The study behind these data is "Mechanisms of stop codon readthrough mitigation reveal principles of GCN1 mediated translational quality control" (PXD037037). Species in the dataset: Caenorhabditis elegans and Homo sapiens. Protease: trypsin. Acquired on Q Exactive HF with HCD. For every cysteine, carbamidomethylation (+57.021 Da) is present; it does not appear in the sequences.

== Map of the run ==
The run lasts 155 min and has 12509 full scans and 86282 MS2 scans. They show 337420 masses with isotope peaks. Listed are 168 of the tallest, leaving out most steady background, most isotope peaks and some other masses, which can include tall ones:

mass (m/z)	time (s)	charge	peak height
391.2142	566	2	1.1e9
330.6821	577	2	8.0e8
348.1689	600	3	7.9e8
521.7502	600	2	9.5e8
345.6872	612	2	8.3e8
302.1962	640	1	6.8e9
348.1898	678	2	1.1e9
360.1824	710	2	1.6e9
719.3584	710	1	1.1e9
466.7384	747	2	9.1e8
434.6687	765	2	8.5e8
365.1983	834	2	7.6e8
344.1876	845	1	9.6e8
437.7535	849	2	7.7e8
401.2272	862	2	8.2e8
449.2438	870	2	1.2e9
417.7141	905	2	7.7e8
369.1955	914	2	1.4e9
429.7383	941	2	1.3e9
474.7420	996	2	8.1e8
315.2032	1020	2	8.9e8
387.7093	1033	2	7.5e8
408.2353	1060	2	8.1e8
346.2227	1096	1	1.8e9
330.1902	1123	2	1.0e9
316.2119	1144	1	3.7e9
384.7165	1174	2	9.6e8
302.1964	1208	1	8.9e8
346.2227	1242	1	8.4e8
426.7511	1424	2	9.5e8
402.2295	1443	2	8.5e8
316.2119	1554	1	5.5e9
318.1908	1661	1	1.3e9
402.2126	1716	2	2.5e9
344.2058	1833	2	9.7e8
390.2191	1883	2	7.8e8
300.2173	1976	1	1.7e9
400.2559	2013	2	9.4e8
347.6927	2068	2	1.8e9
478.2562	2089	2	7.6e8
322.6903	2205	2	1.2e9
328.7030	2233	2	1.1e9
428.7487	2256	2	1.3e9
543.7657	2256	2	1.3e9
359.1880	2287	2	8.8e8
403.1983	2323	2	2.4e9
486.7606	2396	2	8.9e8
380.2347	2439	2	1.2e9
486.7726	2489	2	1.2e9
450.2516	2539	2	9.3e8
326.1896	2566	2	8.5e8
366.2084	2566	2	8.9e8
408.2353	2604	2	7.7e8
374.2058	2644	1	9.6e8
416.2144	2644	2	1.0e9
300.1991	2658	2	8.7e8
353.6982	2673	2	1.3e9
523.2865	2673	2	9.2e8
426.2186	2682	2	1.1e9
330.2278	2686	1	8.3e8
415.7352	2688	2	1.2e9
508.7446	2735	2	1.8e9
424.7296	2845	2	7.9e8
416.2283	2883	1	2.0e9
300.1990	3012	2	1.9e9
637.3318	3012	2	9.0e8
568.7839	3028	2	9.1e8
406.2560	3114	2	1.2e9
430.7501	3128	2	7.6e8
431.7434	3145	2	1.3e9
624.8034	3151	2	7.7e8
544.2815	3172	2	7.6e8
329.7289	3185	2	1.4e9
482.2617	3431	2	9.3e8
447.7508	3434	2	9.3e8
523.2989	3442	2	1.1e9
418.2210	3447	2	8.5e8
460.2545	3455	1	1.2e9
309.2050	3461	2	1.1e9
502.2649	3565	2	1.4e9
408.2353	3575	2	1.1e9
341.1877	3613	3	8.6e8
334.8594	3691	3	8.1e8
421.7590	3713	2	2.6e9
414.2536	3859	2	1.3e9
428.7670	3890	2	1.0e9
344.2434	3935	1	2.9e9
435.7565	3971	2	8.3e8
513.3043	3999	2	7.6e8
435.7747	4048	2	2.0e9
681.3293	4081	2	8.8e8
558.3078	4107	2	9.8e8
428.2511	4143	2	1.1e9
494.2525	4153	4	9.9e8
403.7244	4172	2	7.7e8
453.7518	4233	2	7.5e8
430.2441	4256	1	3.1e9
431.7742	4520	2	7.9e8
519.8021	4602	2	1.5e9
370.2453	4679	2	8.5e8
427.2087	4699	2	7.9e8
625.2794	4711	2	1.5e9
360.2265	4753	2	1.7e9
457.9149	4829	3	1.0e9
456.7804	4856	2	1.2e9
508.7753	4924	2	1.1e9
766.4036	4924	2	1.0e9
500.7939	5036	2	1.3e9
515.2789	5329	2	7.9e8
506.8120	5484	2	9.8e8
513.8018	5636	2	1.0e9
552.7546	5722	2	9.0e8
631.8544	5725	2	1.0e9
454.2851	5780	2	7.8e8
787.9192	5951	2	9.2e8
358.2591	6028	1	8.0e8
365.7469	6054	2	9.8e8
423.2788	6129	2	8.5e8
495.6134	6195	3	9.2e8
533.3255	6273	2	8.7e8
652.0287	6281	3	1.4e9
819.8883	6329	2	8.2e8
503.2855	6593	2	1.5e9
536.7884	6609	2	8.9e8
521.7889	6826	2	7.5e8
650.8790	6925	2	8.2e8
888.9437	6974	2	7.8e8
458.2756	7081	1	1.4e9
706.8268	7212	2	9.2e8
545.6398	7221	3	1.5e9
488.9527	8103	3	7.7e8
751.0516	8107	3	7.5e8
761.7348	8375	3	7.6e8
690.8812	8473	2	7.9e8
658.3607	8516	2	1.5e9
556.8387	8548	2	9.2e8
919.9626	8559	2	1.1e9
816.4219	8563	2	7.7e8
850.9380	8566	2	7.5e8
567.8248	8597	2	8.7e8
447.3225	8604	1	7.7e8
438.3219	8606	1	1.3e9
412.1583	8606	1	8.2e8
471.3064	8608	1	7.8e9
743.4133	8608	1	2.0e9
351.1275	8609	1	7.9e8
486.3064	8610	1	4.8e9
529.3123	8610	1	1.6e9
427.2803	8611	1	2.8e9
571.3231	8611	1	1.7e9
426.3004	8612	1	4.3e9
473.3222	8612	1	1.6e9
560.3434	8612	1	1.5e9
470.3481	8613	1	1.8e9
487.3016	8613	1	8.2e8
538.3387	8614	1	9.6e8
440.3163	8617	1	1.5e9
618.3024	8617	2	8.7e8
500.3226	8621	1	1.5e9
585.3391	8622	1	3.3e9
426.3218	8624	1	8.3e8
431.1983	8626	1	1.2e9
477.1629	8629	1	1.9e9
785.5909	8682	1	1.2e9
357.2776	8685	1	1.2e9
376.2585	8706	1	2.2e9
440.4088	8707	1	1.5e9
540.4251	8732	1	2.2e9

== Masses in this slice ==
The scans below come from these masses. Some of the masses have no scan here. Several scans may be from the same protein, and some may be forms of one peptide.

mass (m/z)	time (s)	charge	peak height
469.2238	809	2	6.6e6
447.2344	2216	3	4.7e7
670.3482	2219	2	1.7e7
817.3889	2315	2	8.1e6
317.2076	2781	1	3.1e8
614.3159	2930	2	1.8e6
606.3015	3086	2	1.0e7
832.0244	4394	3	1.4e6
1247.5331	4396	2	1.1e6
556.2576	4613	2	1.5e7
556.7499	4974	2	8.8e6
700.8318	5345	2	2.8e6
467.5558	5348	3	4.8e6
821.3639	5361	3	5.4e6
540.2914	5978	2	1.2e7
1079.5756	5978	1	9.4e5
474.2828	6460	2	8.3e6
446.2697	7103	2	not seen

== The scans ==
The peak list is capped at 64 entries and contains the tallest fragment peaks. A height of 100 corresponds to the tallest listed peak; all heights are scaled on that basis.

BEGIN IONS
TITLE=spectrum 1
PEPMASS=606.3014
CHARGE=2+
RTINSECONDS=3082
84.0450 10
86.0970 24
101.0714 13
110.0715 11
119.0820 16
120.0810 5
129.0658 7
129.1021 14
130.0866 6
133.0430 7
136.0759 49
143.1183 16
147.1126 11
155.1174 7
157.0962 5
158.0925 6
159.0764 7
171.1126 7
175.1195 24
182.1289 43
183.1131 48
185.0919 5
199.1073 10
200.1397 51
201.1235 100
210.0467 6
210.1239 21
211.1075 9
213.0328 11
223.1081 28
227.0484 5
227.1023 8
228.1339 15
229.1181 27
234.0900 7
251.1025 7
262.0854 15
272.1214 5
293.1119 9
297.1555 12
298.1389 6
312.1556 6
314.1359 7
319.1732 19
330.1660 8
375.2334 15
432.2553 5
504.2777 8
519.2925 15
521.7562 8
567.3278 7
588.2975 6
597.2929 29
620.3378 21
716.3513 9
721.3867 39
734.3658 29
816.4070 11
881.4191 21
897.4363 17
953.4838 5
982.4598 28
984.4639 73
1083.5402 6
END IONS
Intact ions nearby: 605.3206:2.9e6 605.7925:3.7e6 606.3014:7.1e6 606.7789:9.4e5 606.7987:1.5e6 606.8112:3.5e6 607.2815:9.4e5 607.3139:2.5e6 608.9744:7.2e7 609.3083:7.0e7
Fragment annotation: {"175.1195": "y1", "375.2334": "y3", "504.2777": "y4", "734.3658": "y6", "897.4363": "y7", "984.4639": "y8", "1083.5402": "y9", "228.1339": "b2", "158.0925": "y1-17", "588.2975": "y5-17", "716.3513": "y6-18", "210.1239": "b2-18", "211.1075": "b2-17", "297.1555": "b3-18", "298.1389": "b3-17", "101.0714": "a1", "200.1397": "a2", "597.2929": "precursor-18(2+)", "312.1556": "ESL-18 internal", "330.1660": "ESL internal", "84.0450": "imm(E-18)", "86.0970": "imm(L/I)", "136.0759": "imm(Y)"}
Best hit: QVSYETESLR (prob. 99%)
Protein: Nematode cuticle collagen N-terminal domain-containing protein (col-101, O45105)

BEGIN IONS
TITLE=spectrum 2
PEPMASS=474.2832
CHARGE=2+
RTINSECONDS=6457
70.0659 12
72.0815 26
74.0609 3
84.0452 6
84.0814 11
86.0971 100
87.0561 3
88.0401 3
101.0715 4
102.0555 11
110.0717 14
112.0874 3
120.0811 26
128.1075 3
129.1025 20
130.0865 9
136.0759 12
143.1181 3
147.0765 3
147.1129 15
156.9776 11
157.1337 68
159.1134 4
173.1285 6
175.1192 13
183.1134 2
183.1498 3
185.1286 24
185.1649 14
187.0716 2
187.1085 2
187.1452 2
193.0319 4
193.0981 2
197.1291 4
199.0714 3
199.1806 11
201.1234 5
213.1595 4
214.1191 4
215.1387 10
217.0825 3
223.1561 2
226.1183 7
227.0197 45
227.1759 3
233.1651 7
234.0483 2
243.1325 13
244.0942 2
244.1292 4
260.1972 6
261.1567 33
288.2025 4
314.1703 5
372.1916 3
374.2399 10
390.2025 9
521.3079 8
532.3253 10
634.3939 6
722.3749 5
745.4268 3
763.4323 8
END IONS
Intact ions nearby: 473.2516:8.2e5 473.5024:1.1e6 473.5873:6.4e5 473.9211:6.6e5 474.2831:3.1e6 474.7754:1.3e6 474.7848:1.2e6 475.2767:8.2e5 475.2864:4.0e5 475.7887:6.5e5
Fragment annotation: {"147.1129": "y1", "261.1567": "y2", "374.2399": "y3", "521.3079": "y4", "634.3939": "y5", "763.4323": "y6", "185.1286": "b2", "314.1703": "b3", "129.1025": "y1-18", "130.0865": "y1-17", "244.1292": "y2-17", "745.4268": "y6-18", "157.1337": "a2", "215.1387": "LE-28 internal", "243.1325": "LE internal", "372.1916": "ELF-18 internal", "390.2025": "ELF internal", "84.0452": "imm(E-18)", "84.0814": "imm(K-17)", "86.0971": "imm(L/I)", "87.0561": "imm(N)", "102.0555": "imm(E)", "120.0811": "imm(F)"}
Best hit: ALELFINK (prob. 99%)
Protein: Sorting nexin-3 (snx-3, Q9XW41)

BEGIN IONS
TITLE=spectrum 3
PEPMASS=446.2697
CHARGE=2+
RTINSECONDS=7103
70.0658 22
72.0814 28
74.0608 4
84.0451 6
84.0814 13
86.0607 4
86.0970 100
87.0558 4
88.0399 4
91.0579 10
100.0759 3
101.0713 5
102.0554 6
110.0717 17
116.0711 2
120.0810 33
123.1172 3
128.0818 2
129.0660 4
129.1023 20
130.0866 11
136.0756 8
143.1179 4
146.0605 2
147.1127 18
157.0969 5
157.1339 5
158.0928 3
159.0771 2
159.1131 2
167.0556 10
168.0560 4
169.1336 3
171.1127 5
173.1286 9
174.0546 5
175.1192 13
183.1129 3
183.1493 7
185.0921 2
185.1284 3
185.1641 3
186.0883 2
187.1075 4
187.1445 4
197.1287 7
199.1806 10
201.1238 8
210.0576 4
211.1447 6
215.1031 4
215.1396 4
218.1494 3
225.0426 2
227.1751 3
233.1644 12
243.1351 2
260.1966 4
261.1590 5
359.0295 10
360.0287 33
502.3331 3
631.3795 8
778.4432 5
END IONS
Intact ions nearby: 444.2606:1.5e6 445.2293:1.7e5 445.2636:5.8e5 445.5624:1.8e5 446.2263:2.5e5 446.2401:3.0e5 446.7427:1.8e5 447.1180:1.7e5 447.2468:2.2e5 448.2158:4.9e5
Fragment annotation: {"147.1127": "y1", "778.4432": "y7", "261.1590": "b2", "502.3331": "b4", "631.3795": "b5", "129.1023": "y1-18", "130.0866": "y1-17", "187.1075": "y2-17", "233.1644": "a2", "84.0451": "imm(E-18)", "84.0814": "imm(K-17)", "86.0970": "imm(L/I)", "102.0554": "imm(E)", "120.0810": "imm(F)"}
Best hit: LFKIEGGK (prob. 75%); else something unlisted (prob. 25%)
Protein: Dermatan-sulfate epimerase-like protein (DSEL, Q8IZU8, Homo sapiens), if the peptide is right

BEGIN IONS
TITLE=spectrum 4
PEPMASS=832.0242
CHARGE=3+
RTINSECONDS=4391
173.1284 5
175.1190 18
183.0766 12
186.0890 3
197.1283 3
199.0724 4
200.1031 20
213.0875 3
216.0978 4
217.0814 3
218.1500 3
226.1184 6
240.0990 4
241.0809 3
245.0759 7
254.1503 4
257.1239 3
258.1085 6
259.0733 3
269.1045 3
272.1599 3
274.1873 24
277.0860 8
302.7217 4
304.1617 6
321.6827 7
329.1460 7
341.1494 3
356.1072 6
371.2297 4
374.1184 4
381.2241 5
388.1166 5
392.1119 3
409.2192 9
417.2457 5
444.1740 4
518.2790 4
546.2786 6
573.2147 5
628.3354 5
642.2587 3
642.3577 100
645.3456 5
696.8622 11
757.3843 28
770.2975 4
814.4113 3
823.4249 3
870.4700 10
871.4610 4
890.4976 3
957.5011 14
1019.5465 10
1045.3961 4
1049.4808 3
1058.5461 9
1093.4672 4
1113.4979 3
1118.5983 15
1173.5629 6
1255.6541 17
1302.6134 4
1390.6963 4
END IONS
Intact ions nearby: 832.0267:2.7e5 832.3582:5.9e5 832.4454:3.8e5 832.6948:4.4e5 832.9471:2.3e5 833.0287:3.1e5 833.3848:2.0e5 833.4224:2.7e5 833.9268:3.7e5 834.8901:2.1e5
Fragment annotation: {"175.1190": "y1", "304.1617": "y2", "417.2457": "y3", "642.3577": "y5", "321.6827": "y5(2+)", "757.3843": "y6", "870.4700": "y7", "957.5011": "y8", "1058.5461": "y9", "1302.6134": "y11", "200.1031": "b2", "329.1460": "b3", "444.1740": "b4", "573.2147": "b5", "183.0766": "b2-17", "770.2975": "b7-18", "199.0724": "ES-18 internal", "213.0875": "DP internal", "216.0978": "SQ internal", "217.0814": "ES internal", "226.1184": "PQ internal", "240.0990": "QE-18 internal", "245.0759": "ED internal", "257.1239": "QQ internal", "258.1085": "QE internal", "259.0733": "EM(ox)-18 internal", "277.0860": "EM(ox) internal", "356.1072": "EDE-18 internal", "374.1184": "EDE internal", "392.1119": "M(ox)ED internal"}
Best hit: AQEDESQQEM(ox)EDTSIDPQLER (prob. 99%)
Protein: Dynamin (dyn-1, P39055)
Probably mixed in: SALHHVETIVSTDVR (2+), giving b3 272.1599, y2 274.1873, b4 409.2192, b5 546.2786, b6 645.3456, y8 890.4976, y10 1118.5983, b13 1390.6963

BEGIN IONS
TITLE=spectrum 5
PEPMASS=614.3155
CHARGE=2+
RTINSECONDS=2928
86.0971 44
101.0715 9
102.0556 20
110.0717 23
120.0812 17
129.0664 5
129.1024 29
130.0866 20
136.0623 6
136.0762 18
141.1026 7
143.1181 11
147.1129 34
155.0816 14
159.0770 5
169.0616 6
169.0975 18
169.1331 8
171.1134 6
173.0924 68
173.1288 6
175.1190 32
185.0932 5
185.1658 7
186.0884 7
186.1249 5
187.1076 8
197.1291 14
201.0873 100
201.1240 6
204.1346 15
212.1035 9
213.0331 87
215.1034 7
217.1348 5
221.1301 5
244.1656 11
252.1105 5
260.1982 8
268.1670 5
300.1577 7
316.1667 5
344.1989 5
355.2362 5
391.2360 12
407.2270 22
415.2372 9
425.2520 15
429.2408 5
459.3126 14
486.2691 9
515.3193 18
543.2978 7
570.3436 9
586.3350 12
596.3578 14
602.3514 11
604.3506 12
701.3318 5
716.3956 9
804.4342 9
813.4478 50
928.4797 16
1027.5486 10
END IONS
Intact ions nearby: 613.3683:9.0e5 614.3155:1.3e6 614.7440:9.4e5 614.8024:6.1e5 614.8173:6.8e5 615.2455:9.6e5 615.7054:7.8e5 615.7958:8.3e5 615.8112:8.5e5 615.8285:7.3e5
Fragment annotation: {"147.1129": "y1", "260.1982": "y2", "515.3193": "y5", "602.3514": "y6", "716.3956": "y7", "813.4478": "y8", "407.2270": "y8(2+)", "928.4797": "y9", "1027.5486": "y10", "201.0873": "b2", "300.1577": "b3", "129.1024": "y1-18", "130.0866": "y1-17", "173.0924": "a2", "143.1181": "GL-28 internal", "159.0770": "TG internal", "171.1134": "GL internal", "185.0932": "SP internal", "187.1076": "VD-28 internal", "212.1035": "PN internal", "215.1034": "VD internal", "86.0971": "imm(L/I)", "102.0556": "imm(E)"}
Best hit: AEVDPNSPTGLK (prob. 99%)
Protein: Alpha-tubulin N-acetyltransferase 2 (atat-2, Q23192)

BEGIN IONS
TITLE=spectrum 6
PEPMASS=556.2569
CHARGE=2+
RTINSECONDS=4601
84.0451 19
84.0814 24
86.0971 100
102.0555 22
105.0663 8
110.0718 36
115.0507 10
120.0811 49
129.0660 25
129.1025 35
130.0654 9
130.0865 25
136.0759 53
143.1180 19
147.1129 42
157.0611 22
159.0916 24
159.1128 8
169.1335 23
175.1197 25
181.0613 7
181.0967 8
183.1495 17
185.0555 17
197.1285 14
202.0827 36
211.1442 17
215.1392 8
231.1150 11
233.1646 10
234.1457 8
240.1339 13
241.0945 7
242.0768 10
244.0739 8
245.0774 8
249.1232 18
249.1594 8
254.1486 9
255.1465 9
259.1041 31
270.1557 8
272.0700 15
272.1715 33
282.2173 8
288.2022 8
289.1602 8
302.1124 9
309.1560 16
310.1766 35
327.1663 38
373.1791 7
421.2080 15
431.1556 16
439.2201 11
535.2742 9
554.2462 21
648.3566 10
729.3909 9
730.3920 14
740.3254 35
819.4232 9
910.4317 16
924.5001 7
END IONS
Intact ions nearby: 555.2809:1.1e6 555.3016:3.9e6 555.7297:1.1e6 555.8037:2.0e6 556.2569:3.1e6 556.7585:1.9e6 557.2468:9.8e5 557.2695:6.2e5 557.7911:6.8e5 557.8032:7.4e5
Fragment annotation: {"147.1129": "y1", "310.1766": "y2", "439.2201": "y3", "554.2462": "y4", "740.3254": "y5", "910.4317": "y7", "202.0827": "b2", "259.1041": "b3", "129.1025": "y1-18", "130.0865": "y1-17", "421.2080": "y3-18", "185.0555": "b2-17", "241.0945": "b3-18", "242.0768": "b3-17", "431.1556": "WDE internal", "84.0451": "imm(E-18)", "84.0814": "imm(K-17)", "86.0971": "imm(L/I)", "102.0555": "imm(E)", "136.0759": "imm(Y)", "159.0916": "imm(W)"}
Best hit: SNGLWDEYK (prob. 99%)
Protein: Nematode cuticle collagen N-terminal domain-containing protein (col-101, O45105) (or a close relative)

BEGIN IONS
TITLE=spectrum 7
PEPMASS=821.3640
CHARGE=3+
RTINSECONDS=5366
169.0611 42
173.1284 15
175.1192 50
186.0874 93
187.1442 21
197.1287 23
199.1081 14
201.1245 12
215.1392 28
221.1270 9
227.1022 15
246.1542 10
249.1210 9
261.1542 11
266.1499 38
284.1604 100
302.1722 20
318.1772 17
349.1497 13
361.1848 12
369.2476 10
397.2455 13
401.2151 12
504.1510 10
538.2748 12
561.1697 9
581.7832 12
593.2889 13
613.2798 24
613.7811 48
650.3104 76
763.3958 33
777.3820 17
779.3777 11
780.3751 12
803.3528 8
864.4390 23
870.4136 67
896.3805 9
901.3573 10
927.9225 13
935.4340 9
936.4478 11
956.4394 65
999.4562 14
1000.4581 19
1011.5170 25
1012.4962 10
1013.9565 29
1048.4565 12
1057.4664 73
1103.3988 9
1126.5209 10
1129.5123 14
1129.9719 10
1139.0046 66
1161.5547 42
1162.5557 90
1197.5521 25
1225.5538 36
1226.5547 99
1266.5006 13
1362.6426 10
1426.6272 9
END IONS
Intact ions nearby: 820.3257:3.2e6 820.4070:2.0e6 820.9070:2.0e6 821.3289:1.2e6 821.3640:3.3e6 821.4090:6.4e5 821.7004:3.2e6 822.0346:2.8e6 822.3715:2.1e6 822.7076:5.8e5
Fragment annotation: -
Best hit: no peptide assigned

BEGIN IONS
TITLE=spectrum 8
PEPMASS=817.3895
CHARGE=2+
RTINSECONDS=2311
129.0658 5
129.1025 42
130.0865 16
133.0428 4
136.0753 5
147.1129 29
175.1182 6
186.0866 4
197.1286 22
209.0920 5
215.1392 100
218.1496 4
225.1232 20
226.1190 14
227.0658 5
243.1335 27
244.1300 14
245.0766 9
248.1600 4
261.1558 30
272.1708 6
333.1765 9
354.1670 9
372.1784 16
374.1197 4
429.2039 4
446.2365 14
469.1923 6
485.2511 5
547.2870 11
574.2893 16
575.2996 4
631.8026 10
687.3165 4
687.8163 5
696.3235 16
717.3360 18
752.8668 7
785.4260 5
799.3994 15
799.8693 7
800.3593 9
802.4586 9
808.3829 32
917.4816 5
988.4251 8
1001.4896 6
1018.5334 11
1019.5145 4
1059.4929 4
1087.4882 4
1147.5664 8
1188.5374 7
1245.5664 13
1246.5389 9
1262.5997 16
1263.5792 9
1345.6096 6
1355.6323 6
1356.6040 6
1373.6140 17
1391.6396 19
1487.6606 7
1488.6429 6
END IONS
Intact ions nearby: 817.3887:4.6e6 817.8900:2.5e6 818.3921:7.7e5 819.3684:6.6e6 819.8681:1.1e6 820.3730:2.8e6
Fragment annotation: {"147.1129": "y1", "261.1558": "y2", "446.2365": "y4", "547.2870": "y5", "802.4586": "y7", "917.4816": "y8", "1018.5334": "y9", "1147.5664": "y10", "574.2893": "y10(2+)", "1262.5997": "y11", "631.8026": "y11(2+)", "1391.6396": "y12", "696.3235": "y12(2+)", "752.8668": "y13(2+)", "243.1335": "b2", "372.1784": "b3", "988.4251": "b8", "1087.4882": "b9", "1188.5374": "b10", "1245.5664": "b11", "1373.6140": "b12", "687.3165": "b12(2+)", "1487.6606": "b13", "129.1025": "y1-18", "130.0865": "y1-17", "244.1300": "y2-17", "785.4260": "y7-17", "687.8163": "y12-17(2+)", "225.1232": "b2-18", "354.1670": "b3-18", "469.1923": "b4-18", "1356.6040": "b12-17", "215.1392": "a2", "1059.4929": "a9", "808.3829": "precursor-18(2+)", "186.0866": "GQ internal", "227.0658": "ED-18 internal", "245.0766": "ED internal", "374.1197": "EDE internal"}
Best hit: EIEDETDRVTGQNK (prob. 99%)
Protein: Dynamin (dyn-1, P39055)

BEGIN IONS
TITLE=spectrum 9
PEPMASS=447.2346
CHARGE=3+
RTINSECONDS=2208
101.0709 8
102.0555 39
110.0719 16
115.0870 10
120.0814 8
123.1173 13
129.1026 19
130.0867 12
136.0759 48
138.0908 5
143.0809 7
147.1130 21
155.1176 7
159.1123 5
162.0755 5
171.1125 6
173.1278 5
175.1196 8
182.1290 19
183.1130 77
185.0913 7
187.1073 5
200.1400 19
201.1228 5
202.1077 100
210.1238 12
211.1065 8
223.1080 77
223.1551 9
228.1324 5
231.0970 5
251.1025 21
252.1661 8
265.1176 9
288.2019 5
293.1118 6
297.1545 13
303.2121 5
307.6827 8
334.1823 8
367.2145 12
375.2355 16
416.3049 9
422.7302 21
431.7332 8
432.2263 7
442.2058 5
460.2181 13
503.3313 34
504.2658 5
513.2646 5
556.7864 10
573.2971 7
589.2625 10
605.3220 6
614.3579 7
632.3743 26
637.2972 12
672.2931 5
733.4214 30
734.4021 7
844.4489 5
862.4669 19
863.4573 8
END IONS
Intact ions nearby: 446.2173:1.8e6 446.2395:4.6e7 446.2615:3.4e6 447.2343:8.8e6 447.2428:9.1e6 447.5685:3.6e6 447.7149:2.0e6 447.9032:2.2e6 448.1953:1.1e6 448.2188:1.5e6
Against scan 1, this peptide measures about 128.09 Da heavier. Shared peaks include scan 1's b2. Shifted by that mass: that scan's y1 to 303.2121 (y2 here), y3 to 503.3313 (y4 here), y4 to 632.3743 (y5 here), y6 to 862.4669 (y7 here).
Fragment annotation: {"147.1130": "y1", "303.2121": "y2", "416.3049": "y3", "503.3313": "y4", "252.1661": "y4(2+)", "632.3743": "y5", "733.4214": "y6", "367.2145": "y6(2+)", "862.4669": "y7", "431.7332": "y7(2+)", "513.2646": "y8(2+)", "556.7864": "y9(2+)", "228.1324": "b2", "129.1026": "y1-18", "130.0867": "y1-17", "614.3579": "y5-18", "307.6827": "y5-18(2+)", "844.4489": "y7-18", "422.7302": "y7-18(2+)", "504.2658": "y8-18(2+)", "210.1238": "b2-18", "211.1065": "b2-17", "297.1545": "b3-18", "460.2181": "b4-18", "589.2625": "b5-18", "101.0709": "a1", "200.1400": "a2", "102.0555": "imm(E)", "136.0759": "imm(Y)"}
Best hit: QVSYETESLRK (prob. 99%)
Protein: Nematode cuticle collagen N-terminal domain-containing protein (col-101, O45105)

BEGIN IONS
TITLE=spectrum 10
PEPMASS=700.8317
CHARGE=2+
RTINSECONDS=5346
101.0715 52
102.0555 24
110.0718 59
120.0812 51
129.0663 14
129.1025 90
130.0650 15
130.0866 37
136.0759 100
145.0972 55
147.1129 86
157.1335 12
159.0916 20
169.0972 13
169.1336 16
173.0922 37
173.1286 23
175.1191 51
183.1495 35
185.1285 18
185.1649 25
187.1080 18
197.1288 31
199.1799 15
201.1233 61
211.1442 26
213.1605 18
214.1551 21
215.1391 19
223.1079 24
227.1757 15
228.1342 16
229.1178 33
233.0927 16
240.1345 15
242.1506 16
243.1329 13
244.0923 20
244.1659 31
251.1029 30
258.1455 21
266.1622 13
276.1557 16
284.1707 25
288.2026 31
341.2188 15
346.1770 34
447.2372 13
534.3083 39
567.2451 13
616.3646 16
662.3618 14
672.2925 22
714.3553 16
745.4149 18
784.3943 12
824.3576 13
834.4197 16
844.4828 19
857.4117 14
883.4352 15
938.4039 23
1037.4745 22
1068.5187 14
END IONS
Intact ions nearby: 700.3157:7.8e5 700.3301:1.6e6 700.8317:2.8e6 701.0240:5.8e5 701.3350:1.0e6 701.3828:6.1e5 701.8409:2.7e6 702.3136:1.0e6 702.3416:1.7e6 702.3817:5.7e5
Fragment annotation: {"147.1129": "y1", "284.1707": "y2", "447.2372": "y3", "824.3576": "y6", "938.4039": "y7", "1037.4745": "y8", "251.1029": "b2", "129.1025": "y1-18", "130.0866": "y1-17", "266.1622": "y2-18", "233.0927": "b2-18", "346.1770": "b3-18", "223.1079": "a2", "110.0718": "imm(H)", "120.0812": "imm(F)", "136.0759": "imm(Y)"}
Best hit: YSIVNFDDYHK (prob. 99%)
Protein: EF-hand domain-containing protein (micu-3, Q18874)

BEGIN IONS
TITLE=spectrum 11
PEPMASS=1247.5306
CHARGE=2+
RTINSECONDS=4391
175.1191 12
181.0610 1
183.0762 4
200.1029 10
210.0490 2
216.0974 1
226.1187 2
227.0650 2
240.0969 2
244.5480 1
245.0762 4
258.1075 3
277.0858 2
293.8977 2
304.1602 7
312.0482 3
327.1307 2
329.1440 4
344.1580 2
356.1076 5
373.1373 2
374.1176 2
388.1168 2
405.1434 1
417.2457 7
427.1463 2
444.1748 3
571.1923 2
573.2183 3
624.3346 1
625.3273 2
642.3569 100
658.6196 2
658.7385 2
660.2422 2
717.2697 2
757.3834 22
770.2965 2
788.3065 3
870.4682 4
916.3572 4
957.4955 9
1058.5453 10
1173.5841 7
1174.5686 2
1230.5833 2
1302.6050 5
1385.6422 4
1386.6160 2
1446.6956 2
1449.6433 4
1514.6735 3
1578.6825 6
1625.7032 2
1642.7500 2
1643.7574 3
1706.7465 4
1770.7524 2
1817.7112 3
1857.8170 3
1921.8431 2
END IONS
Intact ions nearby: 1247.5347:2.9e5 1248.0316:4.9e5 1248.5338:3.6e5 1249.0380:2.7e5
The same neutral mass as scan 4, in a different charge state and at about the same time. Shared peaks include scan 4's y2, y3, y5, y6, y7, y8, y9 and y11.
Fragment annotation: {"175.1191": "y1", "304.1602": "y2", "417.2457": "y3", "642.3569": "y5", "757.3834": "y6", "870.4682": "y7", "957.4955": "y8", "1058.5453": "y9", "1173.5841": "y10", "1302.6050": "y11", "1449.6433": "y12", "1578.6825": "y13", "1706.7465": "y14", "1921.8431": "y16", "200.1029": "b2", "329.1440": "b3", "444.1748": "b4", "573.2183": "b5", "660.2422": "b6", "788.3065": "b7", "916.3572": "b8", "624.3346": "y5-18", "625.3273": "y5-17", "1642.7500": "y14-64", "183.0762": "b2-17", "427.1463": "b4-17", "770.2965": "b7-18", "216.0974": "SQ internal", "226.1187": "PQ internal", "227.0650": "ED-18 internal", "240.0969": "QE-18 internal", "245.0762": "ED internal", "258.1075": "QE internal", "277.0858": "EM(ox) internal", "344.1580": "SQQ internal", "356.1076": "EDE-18 internal", "373.1373": "QED internal", "374.1176": "EDE internal", "405.1434": "QEM(ox) internal", "1643.7574": "y14-64 M+1"}
Best hit: AQEDESQQEM(ox)EDTSIDPQLER (prob. 99%)
Protein: Dynamin (dyn-1, P39055)

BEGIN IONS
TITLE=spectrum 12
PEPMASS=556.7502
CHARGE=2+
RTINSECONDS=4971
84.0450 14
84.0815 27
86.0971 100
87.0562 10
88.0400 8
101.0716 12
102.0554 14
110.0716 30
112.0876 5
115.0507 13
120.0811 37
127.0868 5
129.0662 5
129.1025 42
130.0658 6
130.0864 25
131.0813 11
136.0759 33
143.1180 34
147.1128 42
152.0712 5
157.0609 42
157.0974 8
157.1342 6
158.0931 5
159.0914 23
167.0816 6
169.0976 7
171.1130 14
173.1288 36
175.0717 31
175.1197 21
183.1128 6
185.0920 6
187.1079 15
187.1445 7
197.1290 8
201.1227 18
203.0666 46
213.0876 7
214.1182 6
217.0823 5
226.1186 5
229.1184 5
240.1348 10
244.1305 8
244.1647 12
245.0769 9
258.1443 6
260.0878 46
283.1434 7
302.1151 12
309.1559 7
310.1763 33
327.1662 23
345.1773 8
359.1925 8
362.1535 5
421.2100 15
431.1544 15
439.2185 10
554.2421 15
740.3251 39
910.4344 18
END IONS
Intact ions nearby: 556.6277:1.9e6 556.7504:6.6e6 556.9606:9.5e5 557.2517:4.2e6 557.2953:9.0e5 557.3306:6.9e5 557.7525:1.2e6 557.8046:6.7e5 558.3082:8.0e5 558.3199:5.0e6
Relative to scan 6, the neutral mass is about 0.99 Da heavier. The peaks in common include scan 6's y1, y2, y3, y4, y5 and y7. Shifted by that mass: that scan's b2 to 203.0666, b3 to 260.0878.
Fragment annotation: {"147.1128": "y1", "310.1763": "y2", "439.2185": "y3", "554.2421": "y4", "740.3251": "y5", "910.4344": "y7", "203.0666": "b2", "260.0878": "b3", "129.1025": "y1-18", "130.0864": "y1-17", "421.2100": "y3-18", "362.1535": "y5-17(2+)", "175.0717": "a2", "143.1180": "GL-28 internal", "171.1130": "GL internal", "217.0823": "DE-28 internal", "245.0769": "DE internal", "302.1151": "WD internal", "431.1544": "WDE internal", "84.0450": "imm(E-18)", "84.0815": "imm(K-17)", "86.0971": "imm(L/I)", "88.0400": "imm(D)", "102.0554": "imm(E)", "136.0759": "imm(Y)", "159.0914": "imm(W)"}
Best hit: SN(deam)GLWDEYK (prob. 98%)
Protein: Nematode cuticle collagen N-terminal domain-containing protein (col-101, O45105) (or a close relative)

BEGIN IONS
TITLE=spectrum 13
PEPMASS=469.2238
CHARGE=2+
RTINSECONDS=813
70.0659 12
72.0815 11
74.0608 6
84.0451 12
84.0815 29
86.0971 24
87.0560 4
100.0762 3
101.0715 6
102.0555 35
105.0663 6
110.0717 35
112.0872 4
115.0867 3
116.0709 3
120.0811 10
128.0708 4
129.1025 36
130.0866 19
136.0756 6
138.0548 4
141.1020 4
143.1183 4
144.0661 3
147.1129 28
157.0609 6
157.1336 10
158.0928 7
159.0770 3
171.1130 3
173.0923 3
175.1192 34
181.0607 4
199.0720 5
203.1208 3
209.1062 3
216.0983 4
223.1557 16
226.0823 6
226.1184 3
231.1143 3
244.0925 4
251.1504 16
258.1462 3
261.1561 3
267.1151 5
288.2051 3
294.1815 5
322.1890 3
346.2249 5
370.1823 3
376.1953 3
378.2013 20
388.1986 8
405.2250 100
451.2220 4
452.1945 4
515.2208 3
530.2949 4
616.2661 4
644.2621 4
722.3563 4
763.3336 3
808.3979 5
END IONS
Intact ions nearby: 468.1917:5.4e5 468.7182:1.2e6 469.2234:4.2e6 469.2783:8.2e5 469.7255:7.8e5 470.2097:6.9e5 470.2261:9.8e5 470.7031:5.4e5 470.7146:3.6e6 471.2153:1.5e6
Fragment annotation: {"175.1192": "y1", "322.1890": "y2", "451.2220": "y3", "808.3979": "y6", "244.0925": "b2", "616.2661": "b5", "763.3336": "b6", "158.0928": "y1-17", "226.0823": "b2-18", "102.0555": "a1", "216.0983": "a2", "84.0451": "imm(E-18)", "84.0815": "imm(K-17)", "87.0560": "imm(N)", "112.0872": "imm(R-17)", "120.0811": "imm(F)"}
Best hit: ENKDEFR (prob. 90%)
Protein: CHK kinase-like domain-containing protein (CELE_T16G1.3, Q9XUP6)

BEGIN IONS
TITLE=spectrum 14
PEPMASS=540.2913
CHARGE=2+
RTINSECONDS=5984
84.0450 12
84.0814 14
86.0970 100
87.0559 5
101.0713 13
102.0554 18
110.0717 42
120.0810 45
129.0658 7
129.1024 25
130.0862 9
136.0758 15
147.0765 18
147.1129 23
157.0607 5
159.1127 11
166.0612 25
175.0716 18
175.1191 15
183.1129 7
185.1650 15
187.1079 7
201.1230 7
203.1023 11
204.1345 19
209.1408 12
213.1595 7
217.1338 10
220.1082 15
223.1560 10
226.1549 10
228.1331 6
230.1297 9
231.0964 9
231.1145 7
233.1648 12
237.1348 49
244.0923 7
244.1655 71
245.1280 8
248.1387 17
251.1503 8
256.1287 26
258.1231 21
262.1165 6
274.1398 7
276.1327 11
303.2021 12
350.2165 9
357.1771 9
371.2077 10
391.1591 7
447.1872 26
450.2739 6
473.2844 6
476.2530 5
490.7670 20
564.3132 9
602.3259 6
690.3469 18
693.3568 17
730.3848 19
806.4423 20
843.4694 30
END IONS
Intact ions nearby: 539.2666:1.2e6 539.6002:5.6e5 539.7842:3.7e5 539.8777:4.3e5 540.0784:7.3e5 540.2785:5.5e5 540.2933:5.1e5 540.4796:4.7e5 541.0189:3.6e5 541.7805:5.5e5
Fragment annotation: {"147.1129": "y1", "204.1345": "y2", "303.2021": "y3", "450.2739": "y4", "564.3132": "y5", "693.3568": "y6", "806.4423": "y7", "175.0716": "b2", "274.1398": "b3", "129.1024": "y1-18", "130.0862": "y1-17", "187.1079": "y2-17", "157.0607": "b2-18", "256.1287": "b3-18", "147.0765": "a2", "357.1771": "LEN internal", "391.1591": "ENF internal", "84.0450": "imm(E-18)", "84.0814": "imm(K-17)", "86.0970": "imm(L/I)", "87.0559": "imm(N)", "102.0554": "imm(E)", "120.0810": "imm(F)"}
Best hit: SSVLENFVGK (prob. 99%)
Protein: Dynamin (dyn-1, P39055)

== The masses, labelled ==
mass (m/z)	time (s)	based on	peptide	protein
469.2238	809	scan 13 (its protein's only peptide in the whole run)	ENKDEFR	CHK kinase-like domain-containing protein (Q9XUP6) (rests on one peptide)
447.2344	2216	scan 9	QVSYETESLRK	col-101
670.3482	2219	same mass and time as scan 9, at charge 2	QVSYETESLRK	col-101
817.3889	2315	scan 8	EIEDETDRVTGQNK	dyn-1
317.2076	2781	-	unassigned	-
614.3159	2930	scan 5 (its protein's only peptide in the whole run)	AEVDPNSPTGLK	atat-2 (rests on one peptide)
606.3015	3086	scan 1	QVSYETESLR	col-101
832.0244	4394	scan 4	AQEDESQQEM(ox)EDTSIDPQLER	dyn-1
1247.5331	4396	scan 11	AQEDESQQEM(ox)EDTSIDPQLER	dyn-1
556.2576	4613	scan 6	SNGLWDEYK	col-101 (or a close relative)
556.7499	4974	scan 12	SN(deam)GLWDEYK	col-101 (or a close relative)
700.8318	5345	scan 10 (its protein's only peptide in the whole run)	YSIVNFDDYHK	micu-3 (rests on one peptide)
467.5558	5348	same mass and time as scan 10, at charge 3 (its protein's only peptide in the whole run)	YSIVNFDDYHK	micu-3 (rests on one peptide)
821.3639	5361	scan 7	unassigned	-
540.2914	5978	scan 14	SSVLENFVGK	dyn-1
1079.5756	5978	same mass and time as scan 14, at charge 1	SSVLENFVGK	dyn-1
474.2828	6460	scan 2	ALELFINK	snx-3
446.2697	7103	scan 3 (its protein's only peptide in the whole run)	LFKIEGGK (uncertain)	DSEL, if the peptide is right (rests on one peptide)

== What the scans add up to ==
- Scans 1, 6, 9 and 12: 3 peptides of Nematode cuticle collagen N-terminal domain-containing protein (col-101, O45105). These scans cover residues 21-31 and 76-84 of its 327 residues. 1 of the peptides could also come from a close relative.
- Scans 4, 8, 11 and 14: 3 peptides of Dynamin (dyn-1, P39055). These scans cover residues 47-56, 102-115 and 631-651 of its 830 residues.